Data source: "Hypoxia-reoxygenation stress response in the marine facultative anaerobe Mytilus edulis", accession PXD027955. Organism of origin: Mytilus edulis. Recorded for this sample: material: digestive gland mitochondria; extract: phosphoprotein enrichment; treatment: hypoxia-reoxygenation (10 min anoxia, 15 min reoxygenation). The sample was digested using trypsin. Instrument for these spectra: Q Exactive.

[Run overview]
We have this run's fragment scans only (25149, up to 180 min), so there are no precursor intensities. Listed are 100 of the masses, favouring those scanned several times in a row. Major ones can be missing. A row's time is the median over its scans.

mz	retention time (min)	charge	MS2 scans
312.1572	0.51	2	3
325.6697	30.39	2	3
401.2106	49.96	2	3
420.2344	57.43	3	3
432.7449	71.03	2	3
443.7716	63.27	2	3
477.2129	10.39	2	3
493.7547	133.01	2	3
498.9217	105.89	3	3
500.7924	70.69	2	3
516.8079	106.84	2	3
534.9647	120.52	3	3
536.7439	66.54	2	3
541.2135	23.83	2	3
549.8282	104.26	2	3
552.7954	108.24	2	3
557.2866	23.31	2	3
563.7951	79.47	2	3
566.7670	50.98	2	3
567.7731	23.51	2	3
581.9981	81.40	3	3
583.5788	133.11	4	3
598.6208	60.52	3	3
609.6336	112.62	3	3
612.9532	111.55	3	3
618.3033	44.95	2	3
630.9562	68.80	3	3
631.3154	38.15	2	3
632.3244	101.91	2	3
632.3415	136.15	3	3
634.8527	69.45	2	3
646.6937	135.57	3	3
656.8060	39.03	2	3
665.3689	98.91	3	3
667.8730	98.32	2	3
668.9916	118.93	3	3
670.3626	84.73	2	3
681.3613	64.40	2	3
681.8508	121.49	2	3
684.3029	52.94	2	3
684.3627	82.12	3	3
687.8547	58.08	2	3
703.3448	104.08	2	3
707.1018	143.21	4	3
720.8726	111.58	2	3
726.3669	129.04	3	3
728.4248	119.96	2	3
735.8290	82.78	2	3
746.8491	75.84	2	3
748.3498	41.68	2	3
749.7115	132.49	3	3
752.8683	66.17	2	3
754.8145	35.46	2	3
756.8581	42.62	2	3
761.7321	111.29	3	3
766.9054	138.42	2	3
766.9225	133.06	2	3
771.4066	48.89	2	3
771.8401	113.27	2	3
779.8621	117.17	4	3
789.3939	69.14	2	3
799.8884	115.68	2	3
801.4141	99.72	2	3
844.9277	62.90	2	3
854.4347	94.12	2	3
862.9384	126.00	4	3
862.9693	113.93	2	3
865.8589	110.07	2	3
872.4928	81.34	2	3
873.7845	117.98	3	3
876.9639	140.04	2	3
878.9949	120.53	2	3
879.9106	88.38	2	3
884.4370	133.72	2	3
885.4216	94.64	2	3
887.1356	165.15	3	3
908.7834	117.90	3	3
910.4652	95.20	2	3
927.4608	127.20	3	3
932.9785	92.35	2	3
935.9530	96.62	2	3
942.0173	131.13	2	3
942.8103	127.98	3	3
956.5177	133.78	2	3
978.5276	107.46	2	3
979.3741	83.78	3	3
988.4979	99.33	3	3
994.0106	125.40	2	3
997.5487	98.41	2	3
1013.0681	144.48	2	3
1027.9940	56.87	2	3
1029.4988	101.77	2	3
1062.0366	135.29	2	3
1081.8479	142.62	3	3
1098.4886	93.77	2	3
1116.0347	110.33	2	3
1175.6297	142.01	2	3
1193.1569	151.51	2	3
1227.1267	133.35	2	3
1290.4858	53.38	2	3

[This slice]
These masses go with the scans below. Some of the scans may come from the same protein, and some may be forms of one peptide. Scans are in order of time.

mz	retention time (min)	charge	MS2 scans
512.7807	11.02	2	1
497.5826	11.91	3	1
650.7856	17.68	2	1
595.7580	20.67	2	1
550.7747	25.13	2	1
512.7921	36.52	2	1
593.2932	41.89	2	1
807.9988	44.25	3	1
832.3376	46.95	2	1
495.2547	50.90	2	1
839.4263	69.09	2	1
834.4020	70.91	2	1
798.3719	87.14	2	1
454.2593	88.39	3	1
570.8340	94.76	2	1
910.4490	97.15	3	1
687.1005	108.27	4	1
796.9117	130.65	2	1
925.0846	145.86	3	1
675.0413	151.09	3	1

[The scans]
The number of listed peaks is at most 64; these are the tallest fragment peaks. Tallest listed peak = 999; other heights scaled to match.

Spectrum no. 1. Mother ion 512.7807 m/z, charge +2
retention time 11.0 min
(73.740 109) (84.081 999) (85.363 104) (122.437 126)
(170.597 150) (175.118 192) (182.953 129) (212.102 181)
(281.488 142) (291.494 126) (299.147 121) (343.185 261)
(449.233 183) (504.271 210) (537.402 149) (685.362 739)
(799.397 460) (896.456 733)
Suggested sequence: KPNPQGVER
Certainty: 0.99
Fragment assignments:
175.118: y1
685.362: y6
343.185: y6++
799.397: y7
896.456: y8
504.271: precursor-NH3++
212.102: int(PN)
84.081: imm(K-NH3)

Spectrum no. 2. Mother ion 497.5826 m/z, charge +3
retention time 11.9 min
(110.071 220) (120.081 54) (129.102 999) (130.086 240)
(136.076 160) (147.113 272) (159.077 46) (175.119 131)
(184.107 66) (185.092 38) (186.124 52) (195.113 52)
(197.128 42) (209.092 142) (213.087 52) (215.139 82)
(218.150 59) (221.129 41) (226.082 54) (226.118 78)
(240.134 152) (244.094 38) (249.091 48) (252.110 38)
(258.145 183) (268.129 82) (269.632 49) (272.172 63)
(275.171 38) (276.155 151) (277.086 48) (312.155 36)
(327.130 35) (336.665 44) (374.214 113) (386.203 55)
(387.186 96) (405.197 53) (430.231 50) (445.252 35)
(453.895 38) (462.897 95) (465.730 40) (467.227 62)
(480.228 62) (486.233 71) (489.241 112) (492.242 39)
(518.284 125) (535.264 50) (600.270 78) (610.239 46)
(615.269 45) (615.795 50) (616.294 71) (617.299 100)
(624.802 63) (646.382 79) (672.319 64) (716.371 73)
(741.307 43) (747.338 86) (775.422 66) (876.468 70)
Suggested sequence: NKENETEKIEEK
Certainty: 0.99
Fragment assignments:
147.113: y1
276.155: y2
405.197: y3
518.284: y4
646.382: y5
775.422: y6
876.468: y7
624.802: y10++
486.233: b4
615.269: b5
129.102: y1-H2O
130.086: y1-NH3
258.145: y2-H2O
387.186: y3-H2O
430.231: y7-NH3++
615.795: y10-H2O++
616.294: y10-NH3++
226.118: b2-NH3
535.264: b9-NH3++

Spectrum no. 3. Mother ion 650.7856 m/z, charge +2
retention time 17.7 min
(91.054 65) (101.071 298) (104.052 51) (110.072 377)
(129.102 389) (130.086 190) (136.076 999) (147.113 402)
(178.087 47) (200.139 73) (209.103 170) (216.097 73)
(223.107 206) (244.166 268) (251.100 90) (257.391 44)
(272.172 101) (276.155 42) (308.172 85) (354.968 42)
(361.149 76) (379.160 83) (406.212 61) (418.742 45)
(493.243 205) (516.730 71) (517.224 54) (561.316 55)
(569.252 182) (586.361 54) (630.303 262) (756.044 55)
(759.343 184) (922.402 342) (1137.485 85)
Suggested sequence: YSQYEHSC[Carbamidomethyl]VK
Certainty: 0.99
Fragment assignments:
147.113: y1
406.212: y3
493.243: y4
630.303: y5
759.343: y6
922.402: y7
1137.485: y9
569.252: y9++
251.100: b2
379.160: b3
129.102: y1-H2O
130.086: y1-NH3
516.730: y8-H2O++
517.224: y8-NH3++
361.149: b3-H2O
223.107: a2
216.097: int(SQ)
101.071: imm(Q)
110.072: imm(H)
136.076: imm(Y)

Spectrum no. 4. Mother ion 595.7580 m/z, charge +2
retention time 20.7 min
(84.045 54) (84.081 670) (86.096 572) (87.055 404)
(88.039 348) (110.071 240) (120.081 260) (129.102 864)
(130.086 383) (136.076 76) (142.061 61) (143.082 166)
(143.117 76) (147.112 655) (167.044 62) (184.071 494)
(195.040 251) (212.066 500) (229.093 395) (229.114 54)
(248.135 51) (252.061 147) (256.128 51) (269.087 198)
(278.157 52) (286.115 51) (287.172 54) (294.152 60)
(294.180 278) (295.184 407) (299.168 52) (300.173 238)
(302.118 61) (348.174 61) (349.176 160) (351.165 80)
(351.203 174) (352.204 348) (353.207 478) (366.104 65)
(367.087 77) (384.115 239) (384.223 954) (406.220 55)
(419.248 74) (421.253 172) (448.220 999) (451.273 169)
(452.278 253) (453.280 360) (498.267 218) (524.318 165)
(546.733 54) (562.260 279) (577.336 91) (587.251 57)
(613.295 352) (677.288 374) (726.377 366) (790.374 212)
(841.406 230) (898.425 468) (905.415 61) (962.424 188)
Suggested sequence: NNGDLDNPGM[Oxidation]K
Certainty: 0.99
Fragment assignments:
147.112: y1
294.152: y2
351.165: y3
448.220: y4
562.260: y5
677.288: y6
790.374: y7
905.415: y8
962.424: y9
229.093: b2
286.115: b3
129.102: y1-H2O
130.086: y1-NH3
287.172: y3-CH4SO
384.223: y4-CH4SO
498.267: y5-CH4SO
613.295: y6-CH4SO
726.377: y7-CH4SO
841.406: y8-CH4SO
898.425: y9-CH4SO
212.066: b2-NH3
269.087: b3-NH3
384.115: b4-NH3
87.055: a1
587.251: precursor-NH3++
302.118: int(PGM[Oxidation])
84.081: imm(K-NH3)
86.096: imm(L/I)
88.039: imm(D)

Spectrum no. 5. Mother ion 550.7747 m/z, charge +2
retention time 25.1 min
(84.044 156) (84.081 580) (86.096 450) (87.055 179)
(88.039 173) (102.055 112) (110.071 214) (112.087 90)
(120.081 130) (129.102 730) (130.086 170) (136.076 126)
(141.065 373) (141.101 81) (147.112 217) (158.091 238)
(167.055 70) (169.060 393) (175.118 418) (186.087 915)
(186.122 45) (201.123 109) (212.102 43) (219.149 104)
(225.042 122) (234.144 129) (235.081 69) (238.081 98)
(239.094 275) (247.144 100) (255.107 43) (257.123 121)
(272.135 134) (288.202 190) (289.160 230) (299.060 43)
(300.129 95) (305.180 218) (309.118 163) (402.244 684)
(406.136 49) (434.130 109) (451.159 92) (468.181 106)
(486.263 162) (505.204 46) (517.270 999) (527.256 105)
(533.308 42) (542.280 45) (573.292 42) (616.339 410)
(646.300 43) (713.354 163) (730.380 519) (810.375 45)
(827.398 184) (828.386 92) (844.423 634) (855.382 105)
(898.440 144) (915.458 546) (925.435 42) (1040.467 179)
Suggested sequence: ANANNVDLNR
Certainty: 0.99
Fragment assignments:
175.118: y1
289.160: y2
402.244: y3
517.270: y4
616.339: y5
730.380: y6
844.423: y7
915.458: y8
186.087: b2
257.123: b3
272.135: y2-NH3
713.354: y6-NH3
827.398: y7-NH3
898.440: y8-NH3
169.060: b2-NH3
468.181: b5-NH3
158.091: a2
300.129: int(NAN)
86.096: imm(L/I)
87.055: imm(N)
88.039: imm(D)
112.087: imm(R-NH3)

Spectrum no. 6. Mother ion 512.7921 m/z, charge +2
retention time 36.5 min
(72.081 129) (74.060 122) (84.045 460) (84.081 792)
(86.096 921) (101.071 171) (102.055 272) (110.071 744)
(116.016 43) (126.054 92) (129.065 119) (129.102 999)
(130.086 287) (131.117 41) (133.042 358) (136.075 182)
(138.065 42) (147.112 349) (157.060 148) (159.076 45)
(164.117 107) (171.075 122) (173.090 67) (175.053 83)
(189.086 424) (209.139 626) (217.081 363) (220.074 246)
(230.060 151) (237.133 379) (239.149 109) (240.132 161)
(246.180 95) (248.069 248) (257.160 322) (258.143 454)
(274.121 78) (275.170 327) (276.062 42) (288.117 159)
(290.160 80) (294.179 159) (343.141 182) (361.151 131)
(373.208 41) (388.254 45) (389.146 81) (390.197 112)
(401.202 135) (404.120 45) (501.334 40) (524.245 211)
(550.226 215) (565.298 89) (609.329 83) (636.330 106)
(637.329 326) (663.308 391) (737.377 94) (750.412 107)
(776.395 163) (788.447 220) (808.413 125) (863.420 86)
Suggested sequence: HVATDLIQK
Certainty: 0.99
Fragment assignments:
147.112: y1
275.170: y2
388.254: y3
501.334: y4
788.447: y7
237.133: b2
524.245: b5
637.329: b6
750.412: b7
129.102: y1-H2O
130.086: y1-NH3
257.160: y2-H2O
258.143: y2-NH3
290.160: b3-H2O
209.139: a2
609.329: a6
401.202: int(ATDL)
72.081: imm(V)
74.060: imm(T)
84.045: imm(Q-NH3)
84.081: imm(K-NH3)
86.096: imm(L/I)
101.071: imm(Q)
110.071: imm(H)
Probably co-isolated: SEATAAAEFK, 2+, precursor 512.75. Ions: b2 217.081, b3 288.117, y2 294.179, y5 565.298, y6 636.330, y7 737.377, y8 808.413

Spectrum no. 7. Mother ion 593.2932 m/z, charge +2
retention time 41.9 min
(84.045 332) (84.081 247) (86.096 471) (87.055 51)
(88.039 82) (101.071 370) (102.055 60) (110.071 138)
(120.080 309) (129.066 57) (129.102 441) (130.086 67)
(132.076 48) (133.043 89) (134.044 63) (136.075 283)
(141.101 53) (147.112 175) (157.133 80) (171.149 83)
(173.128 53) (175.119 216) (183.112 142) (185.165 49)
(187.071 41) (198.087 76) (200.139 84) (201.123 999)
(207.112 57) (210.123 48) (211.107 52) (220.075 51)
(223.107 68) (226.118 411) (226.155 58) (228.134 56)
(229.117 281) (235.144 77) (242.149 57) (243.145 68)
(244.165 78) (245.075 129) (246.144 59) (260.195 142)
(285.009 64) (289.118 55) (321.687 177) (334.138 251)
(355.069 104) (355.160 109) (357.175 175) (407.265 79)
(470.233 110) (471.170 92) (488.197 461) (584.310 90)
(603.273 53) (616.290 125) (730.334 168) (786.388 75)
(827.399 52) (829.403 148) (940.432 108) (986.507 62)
Suggested sequence: DLQVNKPQED
Certainty: 0.99
Fragment assignments:
134.044: y1
488.197: y4
616.290: y5
730.334: y6
829.403: y7
229.117: b2
357.175: b3
245.075: y2-H2O
471.170: y4-NH3
940.432: y8-NH3
470.233: y8-H2O++
211.107: b2-H2O
88.039: a1
201.123: a2
355.160: int(PQE)
84.045: imm(E-H2O)
84.081: imm(K-NH3)
86.096: imm(L/I)
87.055: imm(N)
101.071: imm(Q)
102.055: imm(E)

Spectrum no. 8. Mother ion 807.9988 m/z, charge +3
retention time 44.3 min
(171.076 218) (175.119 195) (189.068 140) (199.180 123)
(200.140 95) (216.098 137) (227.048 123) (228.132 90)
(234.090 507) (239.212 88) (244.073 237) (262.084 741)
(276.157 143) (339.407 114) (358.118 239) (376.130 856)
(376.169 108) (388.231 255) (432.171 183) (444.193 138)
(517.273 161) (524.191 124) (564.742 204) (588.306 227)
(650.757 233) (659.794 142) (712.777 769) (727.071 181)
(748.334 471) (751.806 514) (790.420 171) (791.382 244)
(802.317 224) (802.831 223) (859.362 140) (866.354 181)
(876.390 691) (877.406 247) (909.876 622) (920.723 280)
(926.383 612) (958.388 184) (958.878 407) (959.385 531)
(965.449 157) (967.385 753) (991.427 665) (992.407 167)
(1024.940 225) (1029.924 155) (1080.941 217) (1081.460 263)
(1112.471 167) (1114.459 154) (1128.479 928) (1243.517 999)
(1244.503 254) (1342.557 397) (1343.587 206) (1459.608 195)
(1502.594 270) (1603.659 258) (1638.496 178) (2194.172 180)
Suggested sequence: C[Carbamidomethyl]TNIDSQTC[Carbamidomethyl]VDHDQC[Carbamidomethyl]AENVR
Certainty: 0.99
Fragment assignments:
175.119: y1
388.231: y3
517.273: y4
588.306: y5
748.334: y6
876.390: y7
991.427: y8
1128.479: y9
564.742: y9++
1243.517: y10
1342.557: y11
1502.594: y12
751.806: y12++
1603.659: y13
802.317: y13++
866.354: y14++
909.876: y15++
967.385: y16++
1080.941: y18++
262.084: b2
376.130: b3
859.362: y7-NH3
958.388: y16-H2O++
958.878: y16-NH3++
244.073: b2-H2O
358.118: b3-H2O
234.090: a2
200.140: int(NI-CO)
216.098: int(TN)
228.132: int(NI)
432.171: int(DSQT)
959.385: y16-NH3++ 13C

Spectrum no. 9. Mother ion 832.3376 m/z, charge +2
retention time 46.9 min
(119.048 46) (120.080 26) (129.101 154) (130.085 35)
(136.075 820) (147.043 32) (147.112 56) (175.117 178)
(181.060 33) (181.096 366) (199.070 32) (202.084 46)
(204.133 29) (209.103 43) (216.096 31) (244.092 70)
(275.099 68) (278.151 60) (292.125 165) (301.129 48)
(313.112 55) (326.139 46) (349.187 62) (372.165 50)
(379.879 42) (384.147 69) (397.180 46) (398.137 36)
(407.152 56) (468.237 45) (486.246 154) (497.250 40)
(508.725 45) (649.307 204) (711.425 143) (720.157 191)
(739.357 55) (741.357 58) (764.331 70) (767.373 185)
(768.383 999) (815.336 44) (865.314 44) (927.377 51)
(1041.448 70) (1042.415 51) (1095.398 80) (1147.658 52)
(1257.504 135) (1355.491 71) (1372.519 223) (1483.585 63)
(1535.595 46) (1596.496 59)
Suggested sequence: YQDSENYDYHAMK
Certainty: 0.99
Fragment assignments:
147.112: y1
278.151: y2
349.187: y3
486.246: y4
649.307: y5
764.331: y6
1041.448: y8
1257.504: y10
1372.519: y11
292.125: b2
407.152: b3
129.101: y1-H2O
130.085: y1-NH3
468.237: y4-H2O
275.099: b2-NH3
372.165: int(YHA)
136.075: imm(Y)

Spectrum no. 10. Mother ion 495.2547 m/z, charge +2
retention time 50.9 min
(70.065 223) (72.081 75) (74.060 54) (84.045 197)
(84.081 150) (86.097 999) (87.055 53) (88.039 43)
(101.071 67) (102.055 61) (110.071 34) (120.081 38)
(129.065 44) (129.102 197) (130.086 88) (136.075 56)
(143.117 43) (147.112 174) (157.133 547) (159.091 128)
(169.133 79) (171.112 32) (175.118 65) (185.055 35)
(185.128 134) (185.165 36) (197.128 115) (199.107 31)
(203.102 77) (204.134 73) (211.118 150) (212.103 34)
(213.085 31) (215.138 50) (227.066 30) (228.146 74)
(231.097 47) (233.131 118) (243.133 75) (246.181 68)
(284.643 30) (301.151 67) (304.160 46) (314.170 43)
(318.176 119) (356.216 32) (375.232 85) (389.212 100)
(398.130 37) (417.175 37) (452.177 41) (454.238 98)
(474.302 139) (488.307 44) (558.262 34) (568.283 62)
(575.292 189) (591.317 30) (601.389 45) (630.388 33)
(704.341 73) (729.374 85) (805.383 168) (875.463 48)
Suggested sequence: AITEWANGK
Certainty: 0.99
Fragment assignments:
147.112: y1
204.134: y2
318.176: y3
389.212: y4
575.292: y5
704.341: y6
805.383: y7
185.128: b2
129.102: y1-H2O
130.086: y1-NH3
301.151: y3-NH3
558.262: y5-NH3
157.133: a2
197.128: int(IT-H2O)
203.102: int(TE-CO)
213.085: int(TE-H2O)
215.138: int(IT)
231.097: int(TE)
417.175: int(TEW)
74.060: imm(T)
84.045: imm(E-H2O)
84.081: imm(K-NH3)
86.097: imm(L/I)
87.055: imm(N)
102.055: imm(E)
159.091: imm(W)

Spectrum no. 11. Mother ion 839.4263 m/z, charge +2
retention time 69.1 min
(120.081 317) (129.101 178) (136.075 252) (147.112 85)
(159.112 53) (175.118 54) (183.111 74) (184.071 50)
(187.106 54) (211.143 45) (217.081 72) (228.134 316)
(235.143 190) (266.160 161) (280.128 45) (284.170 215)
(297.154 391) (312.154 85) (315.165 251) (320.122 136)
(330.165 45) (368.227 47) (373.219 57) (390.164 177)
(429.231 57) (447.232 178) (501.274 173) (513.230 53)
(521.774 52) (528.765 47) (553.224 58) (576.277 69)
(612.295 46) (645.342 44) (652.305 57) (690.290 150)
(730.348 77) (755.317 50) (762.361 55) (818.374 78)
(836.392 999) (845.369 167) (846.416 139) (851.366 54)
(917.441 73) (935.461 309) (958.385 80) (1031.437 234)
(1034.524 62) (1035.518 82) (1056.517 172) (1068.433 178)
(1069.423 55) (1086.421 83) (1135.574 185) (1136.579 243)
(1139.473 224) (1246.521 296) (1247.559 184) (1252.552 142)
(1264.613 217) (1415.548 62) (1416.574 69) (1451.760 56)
Suggested sequence: LNSVETVVPYEYHK
Certainty: 0.99
Fragment assignments:
147.112: y1
284.170: y2
447.232: y3
576.277: y4
836.392: y6
935.461: y7
1034.524: y8
1135.574: y9
1264.613: y10
228.134: b2
315.165: b3
129.101: y1-H2O
266.160: y2-H2O
818.374: y6-H2O
917.441: y7-H2O
297.154: b3-H2O
159.112: int(SV-CO)
187.106: int(SV)
312.154: int(VET-H2O)
330.165: int(VET)
390.164: int(PYE)
429.231: int(VETV)
553.224: int(PYEY)
690.290: int(PYEYH)
136.075: imm(Y)
1136.579: y9 13C

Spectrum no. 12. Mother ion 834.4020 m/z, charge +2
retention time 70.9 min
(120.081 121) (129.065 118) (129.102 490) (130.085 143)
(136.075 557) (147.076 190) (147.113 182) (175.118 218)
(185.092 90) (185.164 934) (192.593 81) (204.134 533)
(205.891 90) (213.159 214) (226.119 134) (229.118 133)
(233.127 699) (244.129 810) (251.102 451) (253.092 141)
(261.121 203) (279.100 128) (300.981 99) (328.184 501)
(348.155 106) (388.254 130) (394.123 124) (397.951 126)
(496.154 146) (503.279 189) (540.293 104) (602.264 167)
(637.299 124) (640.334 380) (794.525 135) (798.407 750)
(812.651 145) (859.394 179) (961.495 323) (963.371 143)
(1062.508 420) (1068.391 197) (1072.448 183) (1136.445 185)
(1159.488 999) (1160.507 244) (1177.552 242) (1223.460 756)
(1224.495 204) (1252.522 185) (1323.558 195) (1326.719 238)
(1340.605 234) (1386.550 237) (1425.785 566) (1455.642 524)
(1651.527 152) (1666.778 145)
Suggested sequence: VLDYDTYSAHDAIGK
Certainty: 0.99
Fragment assignments:
147.113: y1
204.134: y2
388.254: y4
503.279: y5
640.334: y6
798.407: y8
1062.508: y10
1177.552: y11
1340.605: y12
1455.642: y13
213.159: b2
328.184: b3
129.102: y1-H2O
130.085: y1-NH3
1160.507: y11-NH3
185.164: a2
394.123: int(DYD)
136.075: imm(Y)

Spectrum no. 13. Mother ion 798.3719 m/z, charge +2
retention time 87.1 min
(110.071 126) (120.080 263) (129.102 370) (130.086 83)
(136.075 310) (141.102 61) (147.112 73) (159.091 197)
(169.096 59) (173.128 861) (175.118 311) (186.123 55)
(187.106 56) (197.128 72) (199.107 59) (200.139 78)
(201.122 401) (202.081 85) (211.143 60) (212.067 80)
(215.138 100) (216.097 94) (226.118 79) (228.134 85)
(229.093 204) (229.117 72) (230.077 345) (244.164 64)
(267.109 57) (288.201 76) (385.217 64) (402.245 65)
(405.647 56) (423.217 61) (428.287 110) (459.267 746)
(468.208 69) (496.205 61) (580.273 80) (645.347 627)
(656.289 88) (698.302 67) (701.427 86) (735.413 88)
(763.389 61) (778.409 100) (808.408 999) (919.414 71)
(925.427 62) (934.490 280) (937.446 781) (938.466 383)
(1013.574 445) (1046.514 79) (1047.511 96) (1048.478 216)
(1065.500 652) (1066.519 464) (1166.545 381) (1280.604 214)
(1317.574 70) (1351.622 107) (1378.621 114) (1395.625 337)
Suggested sequence: SLDNTQEYWGNIR
Certainty: 0.99
Fragment assignments:
175.118: y1
288.201: y2
402.245: y3
459.267: y4
645.347: y5
808.408: y6
937.446: y7
1065.500: y8
1166.545: y9
1280.604: y10
1395.625: y11
201.122: b2
385.217: y3-NH3
1047.511: y8-H2O
1048.478: y8-NH3
1378.621: y11-NH3
173.128: a2
200.139: int(NI-CO)
202.081: int(DN-CO)
216.097: int(NT)
228.134: int(NI)
229.117: int(LD)
230.077: int(DN)
136.075: imm(Y)
159.091: imm(W)

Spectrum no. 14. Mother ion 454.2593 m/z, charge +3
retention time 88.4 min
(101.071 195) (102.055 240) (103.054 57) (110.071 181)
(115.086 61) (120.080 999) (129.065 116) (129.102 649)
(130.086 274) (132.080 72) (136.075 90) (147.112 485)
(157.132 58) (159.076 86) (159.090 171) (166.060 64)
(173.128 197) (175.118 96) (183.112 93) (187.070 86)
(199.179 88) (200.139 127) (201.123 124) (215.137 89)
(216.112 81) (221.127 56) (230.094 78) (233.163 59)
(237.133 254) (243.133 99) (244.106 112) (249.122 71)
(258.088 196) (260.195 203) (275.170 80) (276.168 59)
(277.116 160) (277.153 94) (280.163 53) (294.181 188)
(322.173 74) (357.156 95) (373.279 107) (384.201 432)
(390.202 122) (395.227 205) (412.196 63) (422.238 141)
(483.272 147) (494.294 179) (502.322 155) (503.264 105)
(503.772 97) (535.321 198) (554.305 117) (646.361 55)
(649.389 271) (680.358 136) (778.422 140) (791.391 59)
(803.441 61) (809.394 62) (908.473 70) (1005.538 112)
Suggested sequence: NLKPC[Carbamidomethyl]VFELLK
Certainty: 0.99
Fragment assignments:
147.112: y1
260.195: y2
373.279: y3
502.322: y4
649.389: y5
1005.538: y8
129.102: y1-H2O
130.086: y1-NH3
200.139: a2
357.156: int(PC[Carbamidomethyl]V)
390.202: int(FEL)
102.055: imm(E)
120.080: imm(F)

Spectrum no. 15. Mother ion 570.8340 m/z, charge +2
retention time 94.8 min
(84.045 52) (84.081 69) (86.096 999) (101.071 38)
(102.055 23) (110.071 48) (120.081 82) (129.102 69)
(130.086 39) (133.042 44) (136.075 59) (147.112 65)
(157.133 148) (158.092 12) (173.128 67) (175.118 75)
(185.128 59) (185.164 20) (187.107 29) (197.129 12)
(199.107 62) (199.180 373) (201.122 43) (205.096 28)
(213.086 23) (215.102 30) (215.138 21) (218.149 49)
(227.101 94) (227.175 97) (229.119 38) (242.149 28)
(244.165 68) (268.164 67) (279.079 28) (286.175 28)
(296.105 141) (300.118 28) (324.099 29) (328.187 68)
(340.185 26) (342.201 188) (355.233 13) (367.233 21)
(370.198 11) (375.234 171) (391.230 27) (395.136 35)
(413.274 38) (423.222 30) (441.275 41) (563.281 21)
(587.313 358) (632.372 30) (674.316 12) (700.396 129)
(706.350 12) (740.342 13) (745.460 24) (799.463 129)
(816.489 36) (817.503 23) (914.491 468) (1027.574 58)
Suggested sequence: IIDVIPDSIR
Certainty: 0.99
Fragment assignments:
175.118: y1
375.234: y3
587.313: y5
700.396: y6
799.463: y7
914.491: y8
1027.574: y9
227.175: b2
342.201: b3
158.092: y1-NH3
391.230: y7-H2O++
199.180: a2
173.128: int(SI-CO)
187.107: int(DV-CO)
201.122: int(SI)
213.086: int(PD)
215.102: int(DV)
229.119: int(ID)
300.118: int(PDS)
328.187: int(IDV)
86.096: imm(L/I)

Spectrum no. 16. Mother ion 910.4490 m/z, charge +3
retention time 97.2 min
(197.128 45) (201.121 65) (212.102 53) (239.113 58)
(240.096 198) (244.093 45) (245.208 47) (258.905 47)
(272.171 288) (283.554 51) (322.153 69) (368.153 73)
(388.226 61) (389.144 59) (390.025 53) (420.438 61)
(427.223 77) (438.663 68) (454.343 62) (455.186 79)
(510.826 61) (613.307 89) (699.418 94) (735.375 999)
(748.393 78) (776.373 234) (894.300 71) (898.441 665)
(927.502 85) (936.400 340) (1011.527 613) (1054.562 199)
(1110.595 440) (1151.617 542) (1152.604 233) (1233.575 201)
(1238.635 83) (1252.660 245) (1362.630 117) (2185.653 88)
Suggested sequence: FTNHLYC[Carbamidomethyl]PSLEQQVLYPSYNVR with an M+1 precursor
Certainty: 0.98
Fragment assignments:
388.226: y3
735.375: y6
898.441: y7
1011.527: y8
1110.595: y9
1238.635: y10
748.393: y12++
613.307: b5
776.373: b6
936.400: b7
1233.575: b10
1362.630: b11
201.121: int(SL)

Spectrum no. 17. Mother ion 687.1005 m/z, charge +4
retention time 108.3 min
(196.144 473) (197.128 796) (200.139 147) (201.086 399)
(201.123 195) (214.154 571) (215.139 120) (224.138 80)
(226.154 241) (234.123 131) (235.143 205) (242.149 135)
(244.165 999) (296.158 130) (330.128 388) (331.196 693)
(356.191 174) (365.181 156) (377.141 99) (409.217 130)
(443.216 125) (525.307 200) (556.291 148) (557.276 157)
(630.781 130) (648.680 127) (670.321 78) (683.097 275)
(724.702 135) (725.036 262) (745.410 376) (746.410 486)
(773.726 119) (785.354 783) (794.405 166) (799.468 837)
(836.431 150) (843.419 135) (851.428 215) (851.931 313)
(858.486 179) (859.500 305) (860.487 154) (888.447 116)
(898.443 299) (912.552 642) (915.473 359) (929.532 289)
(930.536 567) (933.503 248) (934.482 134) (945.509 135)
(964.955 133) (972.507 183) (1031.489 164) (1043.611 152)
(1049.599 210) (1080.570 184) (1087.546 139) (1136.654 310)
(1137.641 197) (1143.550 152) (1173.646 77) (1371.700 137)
Suggested sequence: QIANFGGDIKDSEAYSHLLNQISPK
Certainty: 0.99
Fragment assignments:
244.165: y2
331.196: y3
799.468: y7
912.552: y8
1049.599: y9
525.307: y9++
1136.654: y10
851.428: y15++
915.473: y16++
724.702: y20+++
773.726: y21+++
242.149: b2
1087.546: b20++
226.154: y2-H2O
224.138: b2-H2O
296.158: b3-NH3
409.217: b4-H2O
556.291: b5-H2O
557.276: b5-NH3
670.321: b7-H2O
785.354: b8-H2O
898.443: b9-H2O
964.955: b18-H2O++
214.154: a2
201.123: int(IS)
356.191: int(LNQ)
725.036: y20+++ 13C
851.931: y15++ 13C
Probably co-isolated: AEEIALGDIVDVK, 2+, precursor 686.37. Ions: b2 201.086, b3 330.128, b4 443.216, y7 745.410, y9 929.532

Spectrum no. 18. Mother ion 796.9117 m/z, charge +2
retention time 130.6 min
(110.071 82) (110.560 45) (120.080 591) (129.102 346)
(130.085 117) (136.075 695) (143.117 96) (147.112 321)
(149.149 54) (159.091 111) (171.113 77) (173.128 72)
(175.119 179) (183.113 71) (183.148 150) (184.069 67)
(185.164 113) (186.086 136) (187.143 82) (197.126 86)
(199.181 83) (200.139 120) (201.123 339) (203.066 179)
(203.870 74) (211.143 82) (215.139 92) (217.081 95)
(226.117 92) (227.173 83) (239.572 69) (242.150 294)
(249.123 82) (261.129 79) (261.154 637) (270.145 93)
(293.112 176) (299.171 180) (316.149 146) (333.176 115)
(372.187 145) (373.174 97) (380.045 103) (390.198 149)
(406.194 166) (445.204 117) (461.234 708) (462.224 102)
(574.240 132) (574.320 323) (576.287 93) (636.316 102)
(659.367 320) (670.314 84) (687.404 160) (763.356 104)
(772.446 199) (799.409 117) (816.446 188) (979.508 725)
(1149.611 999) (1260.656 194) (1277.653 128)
Suggested sequence: SDIQGLYELLAENK
Certainty: 0.99
Fragment assignments:
147.112: y1
261.154: y2
390.198: y3
461.234: y4
574.320: y5
687.404: y6
816.446: y7
979.508: y8
1149.611: y10
203.066: b2
316.149: b3
129.102: y1-H2O
130.085: y1-NH3
372.187: y3-H2O
373.174: y3-NH3
799.409: y7-NH3
1260.656: y11-NH3
143.117: int(GL-CO)
171.113: int(GL)
186.086: int(QG)
199.181: int(LL-CO)
227.173: int(LL)
242.150: int(IQ)
293.112: int(YE)
299.171: int(IQG)
406.194: int(LYE)
136.075: imm(Y)

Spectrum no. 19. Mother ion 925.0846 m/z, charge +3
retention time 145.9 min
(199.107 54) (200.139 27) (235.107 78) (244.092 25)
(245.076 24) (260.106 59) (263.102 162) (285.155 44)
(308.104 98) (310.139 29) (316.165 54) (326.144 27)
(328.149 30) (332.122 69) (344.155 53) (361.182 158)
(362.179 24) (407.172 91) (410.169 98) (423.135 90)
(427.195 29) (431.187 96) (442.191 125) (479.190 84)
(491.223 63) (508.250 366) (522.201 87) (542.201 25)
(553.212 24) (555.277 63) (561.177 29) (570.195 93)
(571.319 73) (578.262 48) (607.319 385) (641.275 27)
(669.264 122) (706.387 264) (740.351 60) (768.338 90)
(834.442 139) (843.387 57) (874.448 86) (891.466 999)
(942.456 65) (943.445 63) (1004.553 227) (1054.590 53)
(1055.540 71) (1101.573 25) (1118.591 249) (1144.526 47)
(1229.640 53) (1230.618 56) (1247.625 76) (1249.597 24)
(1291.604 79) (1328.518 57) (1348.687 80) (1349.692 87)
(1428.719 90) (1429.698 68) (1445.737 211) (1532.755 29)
Suggested sequence: FDFC[Carbamidomethyl]VVDEDNSPTENLGQVVFGER
Certainty: 0.99
Fragment assignments:
361.182: y3
508.250: y4
607.319: y5
706.387: y6
834.442: y7
891.466: y8
1004.553: y9
1118.591: y10
1247.625: y11
1348.687: y12
1445.737: y13
1532.755: y14
263.102: b2
410.169: b3
570.195: b4
669.264: b5
768.338: b6
1328.518: b11
344.155: y3-NH3
491.223: y4-NH3
874.448: y8-NH3
1101.573: y10-NH3
1229.640: y11-H2O
1230.618: y11-NH3
1428.719: y13-NH3
235.107: a2
542.201: a4
641.275: a5
199.107: int(PT)
244.092: int(EN)
245.076: int(DE)
260.106: int(C[Carbamidomethyl]V)
285.155: int(NLG)
308.104: int(FC[Carbamidomethyl])
310.139: int(PTE-H2O)
328.149: int(PTE)
407.172: int(FC[Carbamidomethyl]V)
423.135: int(DFC[Carbamidomethyl])
442.191: int(PTEN)
522.201: int(DFC[Carbamidomethyl]V)
555.277: int(PTENL)
1349.692: y12 13C

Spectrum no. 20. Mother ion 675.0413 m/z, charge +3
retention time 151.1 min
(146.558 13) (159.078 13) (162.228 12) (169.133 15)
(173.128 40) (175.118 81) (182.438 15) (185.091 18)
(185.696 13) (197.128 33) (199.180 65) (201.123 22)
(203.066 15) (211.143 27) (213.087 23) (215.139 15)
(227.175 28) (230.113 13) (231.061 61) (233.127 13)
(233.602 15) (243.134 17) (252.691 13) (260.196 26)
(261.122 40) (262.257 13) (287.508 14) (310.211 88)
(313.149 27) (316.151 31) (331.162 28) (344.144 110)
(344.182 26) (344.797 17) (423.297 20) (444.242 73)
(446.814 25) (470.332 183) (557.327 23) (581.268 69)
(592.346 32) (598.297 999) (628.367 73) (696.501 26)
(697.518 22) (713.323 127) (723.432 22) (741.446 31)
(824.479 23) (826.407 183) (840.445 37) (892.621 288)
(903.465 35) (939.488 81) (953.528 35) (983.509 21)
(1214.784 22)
Suggested sequence: TTQIIALTELLLDPYYR
Certainty: 0.99
Fragment assignments:
175.118: y1
598.297: y4
713.323: y5
826.407: y6
939.488: y7
331.162: b3
444.242: b4
557.327: b5
628.367: b6
741.446: b7
581.268: y4-NH3
185.091: b2-H2O
313.149: b3-H2O
723.432: b7-H2O
824.479: b8-H2O
953.528: b9-H2O
197.128: int(LT-H2O)
199.180: int(II-CO)
213.087: int(DP)
215.139: int(LT)
227.175: int(II)
230.113: int(TQ)
233.127: int(PY-CO)
243.134: int(EL)
261.122: int(PY)
344.182: int(LTE)

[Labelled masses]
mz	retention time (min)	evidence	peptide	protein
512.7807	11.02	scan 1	KPNPQGVER	Uncharacterized protein (A0A8S3T8K3)
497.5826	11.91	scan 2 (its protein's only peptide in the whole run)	NKENETEKIEEK	Kinesin-like protein unc-104 (A0A8S3UQA0) (rests on one peptide)
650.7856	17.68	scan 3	YSQYEHSC[Carbamidomethyl]VK	SRCR domain-containing protein (A0A8S3SWP0)
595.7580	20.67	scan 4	NNGDLDNPGM[Oxidation]K	Neuferricin,Neuferricin homolog (A0A8S3PXI8)
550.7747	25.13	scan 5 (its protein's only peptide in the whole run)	ANANNVDLNR	CPE (A0A8S3QRX8) (rests on one peptide)
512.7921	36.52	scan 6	HVATDLIQK	Uncharacterized protein (A0A8S3T8K3)
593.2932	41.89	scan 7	DLQVNKPQED	PLS3 (A0A8S3RSA0)
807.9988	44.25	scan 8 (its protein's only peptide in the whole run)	C[Carbamidomethyl]TNIDSQTC[Carbamidomethyl]VDHDQC[Carbamidomethyl]AENVR	PSTPIP1 (A0A8S3RQS2) (rests on one peptide)
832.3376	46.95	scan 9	YQDSENYDYHAMK	Uncharacterized protein (A0A8S3T8K3)
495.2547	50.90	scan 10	AITEWANGK	PLS3 (A0A8S3RSA0)
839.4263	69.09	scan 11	LNSVETVVPYEYHK	Transmembrane 9 superfamily member (A0A8S3V8G7)
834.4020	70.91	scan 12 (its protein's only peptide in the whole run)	VLDYDTYSAHDAIGK	C2 domain-containing protein 5 (A0A8S3T101) (rests on one peptide)
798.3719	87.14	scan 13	SLDNTQEYWGNIR	SRCR domain-containing protein (A0A8S3SWP0)
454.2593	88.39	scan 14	NLKPC[Carbamidomethyl]VFELLK	Syndecan (A0A8S3VA31)
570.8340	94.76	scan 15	IIDVIPDSIR	Neuferricin,Neuferricin homolog (A0A8S3PXI8)
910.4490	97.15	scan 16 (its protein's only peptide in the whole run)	FTNHLYC[Carbamidomethyl]PSLEQQVLYPSYNVR with an M+1 precursor	MTMR3_4 (A0A8S3TDW6) (rests on one peptide)
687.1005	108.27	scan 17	QIANFGGDIKDSEAYSHLLNQISPK	PLS3 (A0A8S3RSA0)
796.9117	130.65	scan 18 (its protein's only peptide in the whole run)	SDIQGLYELLAENK	N-acetyltransferase domain-containing protein (A0A8S3QDC0) (rests on one peptide)
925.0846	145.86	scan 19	FDFC[Carbamidomethyl]VVDEDNSPTENLGQVVFGER	Transmembrane 9 superfamily member (A0A8S3V8G7)
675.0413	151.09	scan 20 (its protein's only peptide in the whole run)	TTQIIALTELLLDPYYR	MTMR3_4 (A0A8S3TDW6) (rests on one peptide)

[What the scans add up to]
- Scans 1, 6 and 9: 3 peptides of Uncharacterized protein (MEDL_40995, A0A8S3T8K3). These scans cover residues 86-94 and 168-189 of its 241 residues.
- Scans 3 and 13: 2 peptides of SRCR domain-containing protein (MEDL_37353, A0A8S3SWP0). These scans cover residues 400-412 and 553-562 of its 1489 residues.
- Scans 4 and 15: 2 peptides of Neuferricin,Neuferricin homolog (MEDL_1894, A0A8S3PXI8). These scans cover residues 34-43 and 259-269 of its 285 residues.
- Scans 7, 10 and 17: 3 peptides of PLS3 (MEDL_23495, A0A8S3RSA0). These scans cover residues 97-121, 322-330 and 424-433 of its 433 residues.
- Scans 11 and 19: 2 peptides of Transmembrane 9 superfamily member (MEDL_65422, A0A8S3V8G7). These scans cover residues 38-75 of its 640 residues.
- Scans 16 and 20: 2 peptides of MTMR3_4 (MEDL_44462, A0A8S3TDW6). These scans cover residues 396-412 and 523-544 of its 691 residues.